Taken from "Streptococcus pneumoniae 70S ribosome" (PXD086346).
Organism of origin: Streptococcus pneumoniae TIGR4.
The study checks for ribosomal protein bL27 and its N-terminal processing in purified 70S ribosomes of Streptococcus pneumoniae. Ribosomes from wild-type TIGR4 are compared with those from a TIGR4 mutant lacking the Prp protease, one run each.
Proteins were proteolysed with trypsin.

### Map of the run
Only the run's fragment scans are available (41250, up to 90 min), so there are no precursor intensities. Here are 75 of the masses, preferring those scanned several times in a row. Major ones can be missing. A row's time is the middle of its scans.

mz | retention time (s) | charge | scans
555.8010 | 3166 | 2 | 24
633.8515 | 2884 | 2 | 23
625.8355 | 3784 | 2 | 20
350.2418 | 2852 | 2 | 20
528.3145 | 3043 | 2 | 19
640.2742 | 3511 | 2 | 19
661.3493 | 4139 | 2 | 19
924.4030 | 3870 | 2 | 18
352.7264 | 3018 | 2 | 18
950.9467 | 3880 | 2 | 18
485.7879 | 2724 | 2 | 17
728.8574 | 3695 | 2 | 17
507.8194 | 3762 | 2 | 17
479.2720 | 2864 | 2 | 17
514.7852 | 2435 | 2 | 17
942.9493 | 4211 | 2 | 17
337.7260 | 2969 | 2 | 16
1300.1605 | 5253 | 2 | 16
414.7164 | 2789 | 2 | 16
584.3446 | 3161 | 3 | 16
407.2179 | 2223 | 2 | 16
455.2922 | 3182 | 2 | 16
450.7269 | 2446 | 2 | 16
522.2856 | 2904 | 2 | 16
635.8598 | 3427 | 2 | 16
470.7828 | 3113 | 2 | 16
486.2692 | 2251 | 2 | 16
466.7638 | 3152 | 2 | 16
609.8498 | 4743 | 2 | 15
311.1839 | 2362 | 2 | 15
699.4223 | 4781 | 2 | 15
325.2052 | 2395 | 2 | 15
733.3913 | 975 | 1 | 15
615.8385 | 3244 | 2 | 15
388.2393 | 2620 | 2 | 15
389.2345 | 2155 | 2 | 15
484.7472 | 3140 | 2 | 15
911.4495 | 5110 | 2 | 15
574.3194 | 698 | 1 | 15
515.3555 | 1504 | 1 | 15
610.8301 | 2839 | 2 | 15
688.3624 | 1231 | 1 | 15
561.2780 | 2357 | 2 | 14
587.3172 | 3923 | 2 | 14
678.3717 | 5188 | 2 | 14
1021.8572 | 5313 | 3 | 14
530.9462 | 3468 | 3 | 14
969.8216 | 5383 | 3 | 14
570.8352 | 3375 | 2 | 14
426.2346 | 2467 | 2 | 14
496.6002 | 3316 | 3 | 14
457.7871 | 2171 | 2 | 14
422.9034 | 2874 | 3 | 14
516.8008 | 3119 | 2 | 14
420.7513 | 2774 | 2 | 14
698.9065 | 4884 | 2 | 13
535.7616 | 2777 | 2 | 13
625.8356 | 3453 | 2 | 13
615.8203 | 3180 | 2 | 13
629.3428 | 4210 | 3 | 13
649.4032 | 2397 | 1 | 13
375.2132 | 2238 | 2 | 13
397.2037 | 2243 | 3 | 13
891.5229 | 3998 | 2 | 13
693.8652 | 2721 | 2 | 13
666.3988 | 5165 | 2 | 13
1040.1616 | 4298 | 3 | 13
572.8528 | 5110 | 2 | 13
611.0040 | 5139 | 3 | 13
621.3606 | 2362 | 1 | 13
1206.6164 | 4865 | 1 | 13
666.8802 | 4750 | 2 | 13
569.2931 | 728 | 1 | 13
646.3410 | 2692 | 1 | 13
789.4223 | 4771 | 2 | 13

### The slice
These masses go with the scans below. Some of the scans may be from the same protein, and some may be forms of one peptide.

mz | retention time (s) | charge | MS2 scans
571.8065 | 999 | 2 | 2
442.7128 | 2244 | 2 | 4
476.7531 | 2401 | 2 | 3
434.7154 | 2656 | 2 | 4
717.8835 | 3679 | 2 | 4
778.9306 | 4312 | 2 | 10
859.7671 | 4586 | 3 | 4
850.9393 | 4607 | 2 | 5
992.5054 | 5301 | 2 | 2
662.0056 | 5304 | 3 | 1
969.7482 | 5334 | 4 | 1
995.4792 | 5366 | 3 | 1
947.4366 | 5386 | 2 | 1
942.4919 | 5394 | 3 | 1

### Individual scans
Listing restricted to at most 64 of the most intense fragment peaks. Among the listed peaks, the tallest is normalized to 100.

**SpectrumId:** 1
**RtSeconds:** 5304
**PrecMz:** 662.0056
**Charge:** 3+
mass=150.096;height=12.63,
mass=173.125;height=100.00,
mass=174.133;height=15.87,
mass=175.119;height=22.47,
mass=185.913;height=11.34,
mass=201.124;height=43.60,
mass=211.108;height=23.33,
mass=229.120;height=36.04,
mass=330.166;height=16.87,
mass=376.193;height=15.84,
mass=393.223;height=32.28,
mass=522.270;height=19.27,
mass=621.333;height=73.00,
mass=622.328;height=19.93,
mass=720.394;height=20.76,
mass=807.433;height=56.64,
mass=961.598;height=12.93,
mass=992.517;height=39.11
Explained peaks:
- 175.12: y1
- 393.22: y3
- 522.27: y4
- 621.33: y5
- 720.39: y6
- 807.43: y7
- 992.52: y9
- 201.12: b2
- 330.17: b3
- 376.19: y3-NH3
- 211.11: VE-H2O internal
- 229.12: VE internal
ID: TVEAYLESVNASVVEFAR [secure]
Protein: Elongation factor Ts (tsf, P0A3B7)

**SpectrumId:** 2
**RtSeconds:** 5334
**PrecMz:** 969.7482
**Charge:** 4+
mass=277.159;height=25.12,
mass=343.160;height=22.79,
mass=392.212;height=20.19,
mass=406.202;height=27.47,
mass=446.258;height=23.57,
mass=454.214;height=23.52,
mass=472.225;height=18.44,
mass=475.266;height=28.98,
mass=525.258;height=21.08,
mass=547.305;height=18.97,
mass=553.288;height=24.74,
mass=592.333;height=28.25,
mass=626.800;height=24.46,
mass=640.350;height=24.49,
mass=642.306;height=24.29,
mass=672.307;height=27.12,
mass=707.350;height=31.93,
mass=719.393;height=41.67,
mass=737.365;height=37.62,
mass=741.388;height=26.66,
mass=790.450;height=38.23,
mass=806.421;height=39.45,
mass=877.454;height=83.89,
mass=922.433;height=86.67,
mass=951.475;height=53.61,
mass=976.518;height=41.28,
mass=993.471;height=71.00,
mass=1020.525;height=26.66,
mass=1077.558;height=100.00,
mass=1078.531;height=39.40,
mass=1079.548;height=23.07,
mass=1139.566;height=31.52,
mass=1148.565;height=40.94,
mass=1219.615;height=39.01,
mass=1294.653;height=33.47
Explained peaks:
- 446.26: y4
- 547.31: y5
- 719.39: y7
- 877.45: y9
- 976.52: y10
- 1139.57: y11
- 626.80: b12²⁺
- 553.29: b11-H2O²⁺
ID: VIAEGKPANNEESLALIMPSGETLEAAYVSATATIGEK isolated at M+1 [outside chance] / VIAEGKPANNEEALALIM[Oxidation]PSGETLEAAYVSATATIGEK isolated at M+1 [outside chance]

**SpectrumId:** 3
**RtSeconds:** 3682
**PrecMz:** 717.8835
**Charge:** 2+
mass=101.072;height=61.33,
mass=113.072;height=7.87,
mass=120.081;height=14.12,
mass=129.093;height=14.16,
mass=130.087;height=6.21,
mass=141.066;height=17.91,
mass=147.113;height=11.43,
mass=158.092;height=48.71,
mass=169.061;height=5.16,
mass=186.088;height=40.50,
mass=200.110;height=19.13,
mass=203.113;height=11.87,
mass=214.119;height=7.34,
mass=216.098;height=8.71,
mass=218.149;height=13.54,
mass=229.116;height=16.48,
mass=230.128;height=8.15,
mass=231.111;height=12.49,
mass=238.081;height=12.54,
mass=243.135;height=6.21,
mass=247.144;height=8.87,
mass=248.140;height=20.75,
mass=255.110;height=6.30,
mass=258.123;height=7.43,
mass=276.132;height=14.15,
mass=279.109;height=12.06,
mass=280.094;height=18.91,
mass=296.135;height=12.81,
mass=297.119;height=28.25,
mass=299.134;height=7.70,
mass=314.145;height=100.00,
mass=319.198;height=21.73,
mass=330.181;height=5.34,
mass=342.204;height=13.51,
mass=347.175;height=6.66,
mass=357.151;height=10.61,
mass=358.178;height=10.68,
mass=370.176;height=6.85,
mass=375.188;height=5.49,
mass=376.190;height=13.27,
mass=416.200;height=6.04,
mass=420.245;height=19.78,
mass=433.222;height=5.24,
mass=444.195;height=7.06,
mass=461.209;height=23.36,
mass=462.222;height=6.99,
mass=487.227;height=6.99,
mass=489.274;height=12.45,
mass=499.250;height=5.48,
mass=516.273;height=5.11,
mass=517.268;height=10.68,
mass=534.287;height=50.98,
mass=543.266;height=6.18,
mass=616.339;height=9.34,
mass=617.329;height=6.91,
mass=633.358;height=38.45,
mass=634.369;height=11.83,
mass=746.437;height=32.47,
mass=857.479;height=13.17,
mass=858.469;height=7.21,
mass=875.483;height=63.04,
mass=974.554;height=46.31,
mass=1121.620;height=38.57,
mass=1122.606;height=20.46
Explained peaks:
- 147.11: y1
- 218.15: y2
- 319.20: y3
- 420.25: y4
- 534.29: y5
- 633.36: y6
- 746.44: y7
- 875.48: y8
- 974.55: y9
- 1121.62: y10
- 186.09: b2
- 314.15: b3
- 461.21: b4
- 130.09: y1-NH3
- 516.27: y5-H2O
- 517.27: y5-NH3
- 616.34: y6-NH3
- 857.48: y8-H2O
- 169.06: b2-NH3
- 296.14: b3-H2O
- 297.12: b3-NH3
- 158.09: a2
- 433.22: a4
- 214.12: VN internal
- 216.10: NT internal
- 229.12: VE internal
- 243.14: EL internal
- 247.14: FV internal
- 248.14: QF-CO internal
- 276.13: QF internal
- 342.20: VEL internal
- 358.18: FVE-H2O internal
- 376.19: FVE internal
- 489.27: FVEL internal
- 101.07: imm(Q)
- 120.08: imm(F)
ID: NAQFVELVNTTAK [secure]
Protein: Elongation factor Ts (tsf, P0A3B7)

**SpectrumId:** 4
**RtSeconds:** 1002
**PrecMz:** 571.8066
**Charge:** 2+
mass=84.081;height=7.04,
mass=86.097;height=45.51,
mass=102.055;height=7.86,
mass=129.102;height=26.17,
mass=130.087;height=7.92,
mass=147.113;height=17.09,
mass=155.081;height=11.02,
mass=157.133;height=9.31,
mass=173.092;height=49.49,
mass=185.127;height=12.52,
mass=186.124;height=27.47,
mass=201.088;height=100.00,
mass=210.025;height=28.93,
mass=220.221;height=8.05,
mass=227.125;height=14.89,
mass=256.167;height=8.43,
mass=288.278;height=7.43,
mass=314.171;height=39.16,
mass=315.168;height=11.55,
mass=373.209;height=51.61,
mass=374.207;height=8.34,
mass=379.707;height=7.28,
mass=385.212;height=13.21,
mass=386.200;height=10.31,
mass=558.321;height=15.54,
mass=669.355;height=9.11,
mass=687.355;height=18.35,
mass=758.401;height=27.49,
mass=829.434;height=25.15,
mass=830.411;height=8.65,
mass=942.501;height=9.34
Explained peaks:
- 147.11: y1
- 373.21: y3
- 558.32: y5
- 687.36: y6
- 758.40: y7
- 379.71: y7²⁺
- 829.43: y8
- 201.09: b2
- 314.17: b3
- 385.21: b4
- 129.10: y1-H2O
- 130.09: y1-NH3
- 669.36: y6-H2O
- 173.09: a2
- 157.13: LA-CO internal
- 185.13: LA internal
- 186.12: GK internal
- 256.17: LAA internal
- 315.17: EGK internal
- 84.08: imm(K-NH3)
- 86.10: imm(L/I)
- 102.06: imm(E)
ID: AELAAEGKPEK [secure]
Protein: Elongation factor Ts (tsf, P0A3B7)

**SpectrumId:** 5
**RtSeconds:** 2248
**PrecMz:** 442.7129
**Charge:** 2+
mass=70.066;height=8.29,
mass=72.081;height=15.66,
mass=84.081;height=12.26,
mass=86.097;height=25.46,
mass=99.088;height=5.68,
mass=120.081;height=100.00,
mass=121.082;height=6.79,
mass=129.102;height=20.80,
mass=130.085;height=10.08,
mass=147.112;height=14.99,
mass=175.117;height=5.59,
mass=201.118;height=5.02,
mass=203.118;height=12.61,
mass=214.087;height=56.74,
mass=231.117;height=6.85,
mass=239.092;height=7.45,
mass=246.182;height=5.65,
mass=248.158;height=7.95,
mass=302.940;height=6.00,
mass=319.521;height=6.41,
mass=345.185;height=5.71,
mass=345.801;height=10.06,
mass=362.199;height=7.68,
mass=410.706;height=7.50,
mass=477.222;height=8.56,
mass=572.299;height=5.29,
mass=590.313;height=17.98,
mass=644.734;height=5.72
Explained peaks:
- 147.11: y1
- 248.16: y2
- 362.20: y3
- 477.22: y4
- 590.31: y5
- 129.10: y1-H2O
- 130.09: y1-NH3
- 572.30: y5-H2O
- 84.08: imm(K-NH3)
- 86.10: imm(L/I)
- 120.08: imm(F)
- 121.08: imm(F) isotope
ID: FM[Oxidation]LDNTK [secure]
Protein: Elongation factor Ts (tsf, P0A3B7)

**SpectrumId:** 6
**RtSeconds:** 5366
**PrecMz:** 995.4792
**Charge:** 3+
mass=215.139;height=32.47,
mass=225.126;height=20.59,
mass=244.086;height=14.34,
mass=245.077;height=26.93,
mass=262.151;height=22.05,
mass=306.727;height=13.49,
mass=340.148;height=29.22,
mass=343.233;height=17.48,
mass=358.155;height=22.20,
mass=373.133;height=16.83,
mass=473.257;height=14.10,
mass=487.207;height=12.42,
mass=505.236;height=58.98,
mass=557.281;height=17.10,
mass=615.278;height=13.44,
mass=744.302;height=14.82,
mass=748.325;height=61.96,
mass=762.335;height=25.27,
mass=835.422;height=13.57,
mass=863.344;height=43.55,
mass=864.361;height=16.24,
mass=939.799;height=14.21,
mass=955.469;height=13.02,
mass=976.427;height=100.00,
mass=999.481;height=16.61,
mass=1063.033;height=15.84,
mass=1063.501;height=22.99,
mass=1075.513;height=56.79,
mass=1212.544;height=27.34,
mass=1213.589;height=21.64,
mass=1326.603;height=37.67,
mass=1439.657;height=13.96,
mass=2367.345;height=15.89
Explained peaks:
- 262.15: y2
- 505.24: y4
- 748.33: y6
- 863.34: y7
- 976.43: y8
- 1075.51: y9
- 1212.54: y10
- 1326.60: y11
- 358.16: b3
- 487.21: b4
- 762.34: b6
- 955.47: b16²⁺
- 225.13: b2-H2O
- 340.15: b3-H2O
- 215.14: a2
- 245.08: DE internal
- 373.13: DEQ internal
ID: ELDEQFVKDELAQLNHVIDQDNESR [probable]
Protein: Elongation factor Ts (tsf, P0A3B7)

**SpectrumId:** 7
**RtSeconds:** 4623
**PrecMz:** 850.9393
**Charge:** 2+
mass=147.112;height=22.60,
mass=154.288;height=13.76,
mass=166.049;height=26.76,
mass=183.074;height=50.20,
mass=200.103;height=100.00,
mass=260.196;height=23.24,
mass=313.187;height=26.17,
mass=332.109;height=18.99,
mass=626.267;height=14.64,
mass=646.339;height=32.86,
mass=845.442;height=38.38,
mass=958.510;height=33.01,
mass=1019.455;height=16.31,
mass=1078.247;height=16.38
Explained peaks:
- 147.11: y1
- 260.20: y2
- 646.34: y6
- 845.44: y8
- 958.51: y9
- 200.10: b2
- 313.19: b3
- 183.07: b2-NH3
- 332.11: TDD internal
ID: AQLTDDVIAQAEADIK [probable]
Protein: Elongation factor Ts (tsf, P0A3B7)

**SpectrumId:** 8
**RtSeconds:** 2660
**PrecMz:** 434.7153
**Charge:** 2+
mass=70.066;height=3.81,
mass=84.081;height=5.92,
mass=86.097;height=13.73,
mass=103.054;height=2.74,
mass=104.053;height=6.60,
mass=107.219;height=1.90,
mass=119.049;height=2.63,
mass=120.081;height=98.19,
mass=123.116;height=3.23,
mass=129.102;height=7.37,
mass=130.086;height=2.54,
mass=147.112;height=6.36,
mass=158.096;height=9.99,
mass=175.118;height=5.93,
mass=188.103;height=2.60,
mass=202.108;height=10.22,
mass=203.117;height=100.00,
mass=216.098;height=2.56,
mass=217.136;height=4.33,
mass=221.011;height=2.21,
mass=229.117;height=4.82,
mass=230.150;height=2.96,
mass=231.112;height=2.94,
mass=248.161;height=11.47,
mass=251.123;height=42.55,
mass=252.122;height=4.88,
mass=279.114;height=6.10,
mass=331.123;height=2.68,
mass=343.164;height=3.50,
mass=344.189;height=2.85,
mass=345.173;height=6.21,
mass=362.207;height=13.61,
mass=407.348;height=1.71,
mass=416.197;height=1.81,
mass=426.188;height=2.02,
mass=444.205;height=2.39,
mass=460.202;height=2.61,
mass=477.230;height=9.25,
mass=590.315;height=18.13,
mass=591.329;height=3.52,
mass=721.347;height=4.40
Relative to scan 5, this peptide measures about 16.00 Da lighter. Recurring here: scan 5's y1, y2, y3, y4 and y5.
Explained peaks:
- 147.11: y1
- 248.16: y2
- 362.21: y3
- 477.23: y4
- 590.32: y5
- 721.35: y6
- 279.11: b2
- 129.10: y1-H2O
- 130.09: y1-NH3
- 230.15: y2-H2O
- 344.19: y3-H2O
- 345.17: y3-NH3
- 460.20: y4-NH3
- 251.12: a2
- 188.10: NT-CO internal
- 216.10: NT internal
- 229.12: LD internal
- 331.12: DNT internal
- 343.16: LDN internal
- 84.08: imm(K-NH3)
- 86.10: imm(L/I)
- 104.05: imm(M)
- 120.08: imm(F)
ID: FMLDNTK [secure]
Protein: Elongation factor Ts (tsf, P0A3B7)

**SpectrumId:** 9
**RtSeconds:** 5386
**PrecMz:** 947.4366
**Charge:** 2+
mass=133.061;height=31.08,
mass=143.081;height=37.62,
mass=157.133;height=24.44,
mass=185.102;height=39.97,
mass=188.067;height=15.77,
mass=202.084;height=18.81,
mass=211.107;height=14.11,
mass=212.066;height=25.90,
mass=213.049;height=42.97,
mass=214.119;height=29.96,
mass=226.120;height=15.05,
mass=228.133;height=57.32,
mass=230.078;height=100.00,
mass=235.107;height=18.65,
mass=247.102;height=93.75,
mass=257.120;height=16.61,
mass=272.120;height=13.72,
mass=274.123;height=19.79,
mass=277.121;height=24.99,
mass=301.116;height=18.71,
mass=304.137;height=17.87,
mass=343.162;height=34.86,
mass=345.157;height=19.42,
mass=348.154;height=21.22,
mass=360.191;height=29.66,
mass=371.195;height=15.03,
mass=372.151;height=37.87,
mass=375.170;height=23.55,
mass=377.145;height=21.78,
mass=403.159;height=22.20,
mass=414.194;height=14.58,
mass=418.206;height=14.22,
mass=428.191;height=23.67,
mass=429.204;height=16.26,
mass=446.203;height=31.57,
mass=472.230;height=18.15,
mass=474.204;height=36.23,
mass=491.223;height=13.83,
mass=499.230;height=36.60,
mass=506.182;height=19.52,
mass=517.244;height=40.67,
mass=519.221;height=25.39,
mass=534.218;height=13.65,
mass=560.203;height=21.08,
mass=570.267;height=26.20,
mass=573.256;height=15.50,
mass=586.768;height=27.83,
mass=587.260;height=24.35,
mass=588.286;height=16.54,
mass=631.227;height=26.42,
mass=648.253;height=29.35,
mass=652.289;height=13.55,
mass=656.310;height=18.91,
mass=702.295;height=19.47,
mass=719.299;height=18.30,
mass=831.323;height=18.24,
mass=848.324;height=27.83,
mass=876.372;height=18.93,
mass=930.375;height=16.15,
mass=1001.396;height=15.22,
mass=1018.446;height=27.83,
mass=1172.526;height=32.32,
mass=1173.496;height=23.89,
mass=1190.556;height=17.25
Explained peaks:
- 133.06: y1
- 247.10: y2
- 360.19: y3
- 143.08: b2
- 257.12: b3
- 372.15: b4
- 519.22: b5
- 648.25: b6
- 719.30: b7
- 1018.45: b10
- 1190.56: b12
- 230.08: y2-NH3
- 343.16: y3-NH3
- 414.19: y4-NH3
- 631.23: b6-NH3
- 831.32: b8-NH3
- 930.38: b9-NH3
- 1172.53: b12-H2O
- 1173.50: b12-NH3
- 491.22: a5
- 214.12: AAA internal
- 274.12: MAA internal
- 301.12: AND internal
- 345.16: MAAA internal
- 348.15: FEA internal
- 371.20: AEVA internal
- 375.17: AATM internal
- 377.15: NDF internal
ID: AANDFEAEVAATMAAALNN [secure]
Protein: Elongation factor Ts (tsf, P0A3B7)

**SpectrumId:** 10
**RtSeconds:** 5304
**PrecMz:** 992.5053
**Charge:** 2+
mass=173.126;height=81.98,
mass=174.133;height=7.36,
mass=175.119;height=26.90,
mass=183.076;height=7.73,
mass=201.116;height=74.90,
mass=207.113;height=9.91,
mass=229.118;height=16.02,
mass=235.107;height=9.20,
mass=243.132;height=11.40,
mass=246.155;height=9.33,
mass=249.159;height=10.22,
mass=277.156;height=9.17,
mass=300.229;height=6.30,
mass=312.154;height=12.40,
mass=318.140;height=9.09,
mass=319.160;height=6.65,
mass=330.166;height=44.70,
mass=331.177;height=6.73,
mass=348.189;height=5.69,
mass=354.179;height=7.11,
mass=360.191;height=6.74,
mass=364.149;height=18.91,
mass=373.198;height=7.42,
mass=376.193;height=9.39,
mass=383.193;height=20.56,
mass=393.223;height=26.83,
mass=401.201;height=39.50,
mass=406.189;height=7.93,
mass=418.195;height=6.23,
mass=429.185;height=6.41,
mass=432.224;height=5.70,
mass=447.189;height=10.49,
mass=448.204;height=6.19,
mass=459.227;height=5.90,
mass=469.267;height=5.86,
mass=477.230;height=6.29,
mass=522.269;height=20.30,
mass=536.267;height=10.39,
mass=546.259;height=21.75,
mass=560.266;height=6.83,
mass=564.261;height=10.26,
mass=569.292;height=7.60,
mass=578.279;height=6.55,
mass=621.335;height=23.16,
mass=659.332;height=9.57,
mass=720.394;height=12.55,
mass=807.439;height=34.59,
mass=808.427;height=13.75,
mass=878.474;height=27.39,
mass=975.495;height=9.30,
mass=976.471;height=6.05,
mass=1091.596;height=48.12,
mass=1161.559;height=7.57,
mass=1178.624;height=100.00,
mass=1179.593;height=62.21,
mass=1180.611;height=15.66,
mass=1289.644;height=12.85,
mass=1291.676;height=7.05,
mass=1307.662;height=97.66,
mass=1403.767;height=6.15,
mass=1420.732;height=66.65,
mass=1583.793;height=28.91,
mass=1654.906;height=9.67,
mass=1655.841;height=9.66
Same neutral mass as scan 1, at another charge and at about the same time. The peaks in common include scan 1's b3, y1, y3, y4, y5, y6 and y7.
Explained peaks:
- 175.12: y1
- 246.16: y2
- 393.22: y3
- 522.27: y4
- 621.34: y5
- 720.39: y6
- 807.44: y7
- 878.47: y8
- 1091.60: y10
- 1178.62: y11
- 1307.66: y12
- 1420.73: y13
- 1583.79: y14
- 330.17: b3
- 401.20: b4
- 564.26: b5
- 376.19: y3-NH3
- 975.50: y9-NH3
- 1289.64: y12-H2O
- 312.15: b3-H2O
- 383.19: b4-H2O
- 546.26: b5-H2O
- 659.33: b6-H2O
- 173.13: a2
- 207.11: AY-CO internal
- 229.12: VE internal
- 235.11: AY internal
- 243.13: LE internal
- 249.16: YL-CO internal
- 277.16: YL internal
- 348.19: AYL internal
- 364.15: EAY internal
ID: TVEAYLESVNASVVEFAR [secure]
Protein: Elongation factor Ts (tsf, P0A3B7)

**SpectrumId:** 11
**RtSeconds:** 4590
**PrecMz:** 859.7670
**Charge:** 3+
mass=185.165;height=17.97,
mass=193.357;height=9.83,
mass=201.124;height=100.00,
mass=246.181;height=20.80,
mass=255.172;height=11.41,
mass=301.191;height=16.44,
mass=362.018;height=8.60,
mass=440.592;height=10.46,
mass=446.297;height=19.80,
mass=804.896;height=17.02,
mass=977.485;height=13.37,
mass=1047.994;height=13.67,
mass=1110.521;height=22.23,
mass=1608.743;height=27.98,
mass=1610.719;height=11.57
Explained peaks:
- 246.18: y2
- 446.30: y4
- 1608.74: y13
- 201.12: b2
ID: TVVIATGVNNPENYKDDWDSIVK [uncertain]
Protein: Acyltransferase 3 domain-containing protein (SP_2057, A0A0H2URY7), if the peptide is right

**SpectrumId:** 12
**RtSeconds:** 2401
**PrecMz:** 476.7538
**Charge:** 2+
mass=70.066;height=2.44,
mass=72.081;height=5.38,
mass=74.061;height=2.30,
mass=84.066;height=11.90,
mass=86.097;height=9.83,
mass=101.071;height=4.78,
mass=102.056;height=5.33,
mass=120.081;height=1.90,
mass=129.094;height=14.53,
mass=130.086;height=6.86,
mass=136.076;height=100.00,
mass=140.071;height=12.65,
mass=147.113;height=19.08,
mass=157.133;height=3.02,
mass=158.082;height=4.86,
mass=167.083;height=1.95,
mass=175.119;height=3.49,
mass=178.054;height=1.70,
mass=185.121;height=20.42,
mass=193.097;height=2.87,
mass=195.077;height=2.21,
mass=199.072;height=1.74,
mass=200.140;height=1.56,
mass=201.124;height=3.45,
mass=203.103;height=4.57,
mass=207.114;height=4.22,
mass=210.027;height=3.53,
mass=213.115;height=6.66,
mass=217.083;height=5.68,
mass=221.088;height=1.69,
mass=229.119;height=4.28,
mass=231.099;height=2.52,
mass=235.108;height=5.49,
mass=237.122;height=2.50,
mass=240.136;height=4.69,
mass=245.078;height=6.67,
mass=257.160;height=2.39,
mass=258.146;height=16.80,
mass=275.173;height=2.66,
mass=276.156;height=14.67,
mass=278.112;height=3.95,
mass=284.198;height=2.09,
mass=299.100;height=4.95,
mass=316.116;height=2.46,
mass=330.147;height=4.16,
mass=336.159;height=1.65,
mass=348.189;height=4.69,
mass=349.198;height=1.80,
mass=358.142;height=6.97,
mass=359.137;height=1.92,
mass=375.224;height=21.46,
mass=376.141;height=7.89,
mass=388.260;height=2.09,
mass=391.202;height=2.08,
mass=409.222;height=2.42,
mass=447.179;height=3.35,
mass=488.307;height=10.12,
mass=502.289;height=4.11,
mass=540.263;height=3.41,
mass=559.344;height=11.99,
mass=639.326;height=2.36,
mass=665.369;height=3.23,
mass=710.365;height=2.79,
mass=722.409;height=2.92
Explained peaks:
- 147.11: y1
- 276.16: y2
- 375.22: y3
- 488.31: y4
- 559.34: y5
- 722.41: y6
- 231.10: b2
- 130.09: y1-NH3
- 258.15: y2-H2O
- 102.06: a1
- 203.10: a2
- 201.12: VE-CO internal
- 207.11: YA-CO internal
- 229.12: VE internal
- 235.11: YA internal
- 284.20: AIV internal
- 348.19: YAI internal
- 72.08: imm(V)
- 74.06: imm(T)
- 86.10: imm(L/I)
- 136.08: imm(Y)
ID: ETYAIVEK [secure]
Protein: Acyltransferase 3 domain-containing protein (SP_2057, A0A0H2URY7)

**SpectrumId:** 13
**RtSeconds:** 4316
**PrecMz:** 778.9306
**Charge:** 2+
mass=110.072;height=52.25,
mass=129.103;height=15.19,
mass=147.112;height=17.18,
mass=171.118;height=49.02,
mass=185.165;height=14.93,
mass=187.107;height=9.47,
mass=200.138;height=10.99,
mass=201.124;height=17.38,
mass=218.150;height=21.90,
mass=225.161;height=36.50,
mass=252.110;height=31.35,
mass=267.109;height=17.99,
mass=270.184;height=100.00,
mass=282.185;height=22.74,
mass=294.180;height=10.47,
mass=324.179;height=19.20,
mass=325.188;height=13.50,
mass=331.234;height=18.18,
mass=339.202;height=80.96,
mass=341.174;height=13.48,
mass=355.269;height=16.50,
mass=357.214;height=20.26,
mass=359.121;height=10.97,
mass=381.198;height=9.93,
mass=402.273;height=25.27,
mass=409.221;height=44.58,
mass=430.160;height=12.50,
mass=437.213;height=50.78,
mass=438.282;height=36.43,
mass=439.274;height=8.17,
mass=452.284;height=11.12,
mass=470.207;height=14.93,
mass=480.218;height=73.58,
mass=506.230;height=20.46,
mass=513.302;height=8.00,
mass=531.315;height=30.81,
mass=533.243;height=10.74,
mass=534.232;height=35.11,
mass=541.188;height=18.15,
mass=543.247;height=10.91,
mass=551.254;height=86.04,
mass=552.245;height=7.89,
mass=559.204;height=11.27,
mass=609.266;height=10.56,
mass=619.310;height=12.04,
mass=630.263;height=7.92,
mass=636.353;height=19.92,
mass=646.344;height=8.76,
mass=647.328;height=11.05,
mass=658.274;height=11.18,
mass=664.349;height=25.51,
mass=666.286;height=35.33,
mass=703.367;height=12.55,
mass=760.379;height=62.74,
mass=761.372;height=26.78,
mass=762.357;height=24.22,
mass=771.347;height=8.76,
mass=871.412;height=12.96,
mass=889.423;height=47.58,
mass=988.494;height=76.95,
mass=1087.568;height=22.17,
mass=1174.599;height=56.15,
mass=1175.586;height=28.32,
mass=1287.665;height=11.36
Explained peaks:
- 147.11: y1
- 218.15: y2
- 331.23: y3
- 402.27: y4
- 531.32: y5
- 646.34: y6
- 703.37: y7
- 760.38: y8
- 889.42: y9
- 988.49: y10
- 1087.57: y11
- 1174.60: y12
- 1287.67: y13
- 270.18: b3
- 129.10: y1-H2O
- 200.14: y2-H2O
- 201.12: y2-NH3
- 513.30: y5-H2O
- 871.41: y9-H2O
- 452.28: b5-H2O
- 357.21: GVIS internal
- 359.12: EGGD internal
ID: IGVISVVEGGDEALAK [secure]
Protein: Elongation factor Ts (tsf, P0A3B7)

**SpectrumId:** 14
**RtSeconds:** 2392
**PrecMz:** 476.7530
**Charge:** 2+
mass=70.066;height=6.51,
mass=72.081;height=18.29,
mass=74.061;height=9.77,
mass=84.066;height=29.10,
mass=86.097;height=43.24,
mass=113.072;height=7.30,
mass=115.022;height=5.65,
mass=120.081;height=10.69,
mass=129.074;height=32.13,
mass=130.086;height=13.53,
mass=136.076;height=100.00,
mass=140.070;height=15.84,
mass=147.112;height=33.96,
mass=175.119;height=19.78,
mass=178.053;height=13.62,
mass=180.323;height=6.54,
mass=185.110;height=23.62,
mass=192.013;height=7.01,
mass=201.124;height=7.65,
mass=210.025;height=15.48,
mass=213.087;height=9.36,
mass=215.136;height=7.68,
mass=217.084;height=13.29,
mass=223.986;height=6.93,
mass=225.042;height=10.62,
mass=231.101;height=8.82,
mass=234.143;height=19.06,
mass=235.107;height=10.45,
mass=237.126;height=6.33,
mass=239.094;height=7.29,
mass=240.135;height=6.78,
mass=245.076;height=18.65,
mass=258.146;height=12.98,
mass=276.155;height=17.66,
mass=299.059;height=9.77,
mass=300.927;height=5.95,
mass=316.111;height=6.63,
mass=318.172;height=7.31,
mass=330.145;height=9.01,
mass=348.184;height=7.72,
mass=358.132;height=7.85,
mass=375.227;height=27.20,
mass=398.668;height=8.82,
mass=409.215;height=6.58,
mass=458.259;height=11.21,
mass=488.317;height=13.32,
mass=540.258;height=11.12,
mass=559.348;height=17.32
Same precursor as scan 12 and at about the same time. Shared peaks include scan 12's b2, y1, y2, y3, y4 and y5.
Explained peaks:
- 147.11: y1
- 276.16: y2
- 375.23: y3
- 488.32: y4
- 559.35: y5
- 231.10: b2
- 130.09: y1-NH3
- 258.15: y2-H2O
- 213.09: b2-H2O
- 72.08: imm(V)
- 74.06: imm(T)
- 86.10: imm(L/I)
- 136.08: imm(Y)
ID: ETYAIVEK [secure]
Protein: Acyltransferase 3 domain-containing protein (SP_2057, A0A0H2URY7)

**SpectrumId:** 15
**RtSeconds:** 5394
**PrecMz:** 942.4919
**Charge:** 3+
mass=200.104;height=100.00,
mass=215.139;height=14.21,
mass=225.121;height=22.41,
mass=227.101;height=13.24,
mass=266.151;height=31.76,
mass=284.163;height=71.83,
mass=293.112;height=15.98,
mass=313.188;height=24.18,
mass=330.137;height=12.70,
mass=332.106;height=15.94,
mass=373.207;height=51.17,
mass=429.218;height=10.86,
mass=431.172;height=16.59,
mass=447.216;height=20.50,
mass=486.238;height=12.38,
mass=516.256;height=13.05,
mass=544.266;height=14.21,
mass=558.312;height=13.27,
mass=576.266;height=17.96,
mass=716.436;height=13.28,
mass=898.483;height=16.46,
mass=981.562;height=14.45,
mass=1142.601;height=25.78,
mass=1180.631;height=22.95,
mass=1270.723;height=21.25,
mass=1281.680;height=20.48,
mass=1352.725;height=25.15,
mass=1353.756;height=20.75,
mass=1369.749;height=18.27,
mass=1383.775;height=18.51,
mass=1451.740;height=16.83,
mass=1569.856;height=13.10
Explained peaks:
- 373.21: y3
- 1142.60: y11
- 1270.72: y12
- 1383.78: y13
- 1569.86: y15
- 200.10: b2
- 313.19: b3
ID: AQLTDDVIAQAEADIKAELAAEGKPEK isolated at M+1 [probable]
Protein: Elongation factor Ts (tsf, P0A3B7)

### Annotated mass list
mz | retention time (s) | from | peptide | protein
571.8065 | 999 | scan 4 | AELAAEGKPEK | tsf
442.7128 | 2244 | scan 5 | FM[Oxidation]LDNTK | tsf
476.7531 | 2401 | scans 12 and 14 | ETYAIVEK | Acyltransferase 3 domain-containing protein (A0A0H2URY7)
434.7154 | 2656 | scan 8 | FMLDNTK | tsf
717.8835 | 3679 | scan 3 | NAQFVELVNTTAK | tsf
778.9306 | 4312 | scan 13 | IGVISVVEGGDEALAK | tsf
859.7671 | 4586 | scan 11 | TVVIATGVNNPENYKDDWDSIVK (uncertain) | Acyltransferase 3 domain-containing protein (A0A0H2URY7), if the peptide is right
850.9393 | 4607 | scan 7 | AQLTDDVIAQAEADIK | tsf
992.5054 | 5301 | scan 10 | TVEAYLESVNASVVEFAR | tsf
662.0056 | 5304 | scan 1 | TVEAYLESVNASVVEFAR | tsf
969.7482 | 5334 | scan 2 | VIAEGKPANNEESLALIMPSGETLEAAYVSATATIGEK isolated at M+1 (only a guess) | -
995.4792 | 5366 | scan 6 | ELDEQFVKDELAQLNHVIDQDNESR | tsf
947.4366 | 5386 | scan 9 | AANDFEAEVAATMAAALNN | tsf
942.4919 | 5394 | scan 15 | AQLTDDVIAQAEADIKAELAAEGKPEK isolated at M+1 | tsf

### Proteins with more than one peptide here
- Scans 1, 3, 4, 5, 6, 7, 8, 9, 10, 13 and 15: 9 peptides of Elongation factor Ts (tsf, P0A3B7). These scans cover residues 86-98, 163-178, 196-220, 237-263, 276-282, 301-318 and 328-346 of its 346 residues.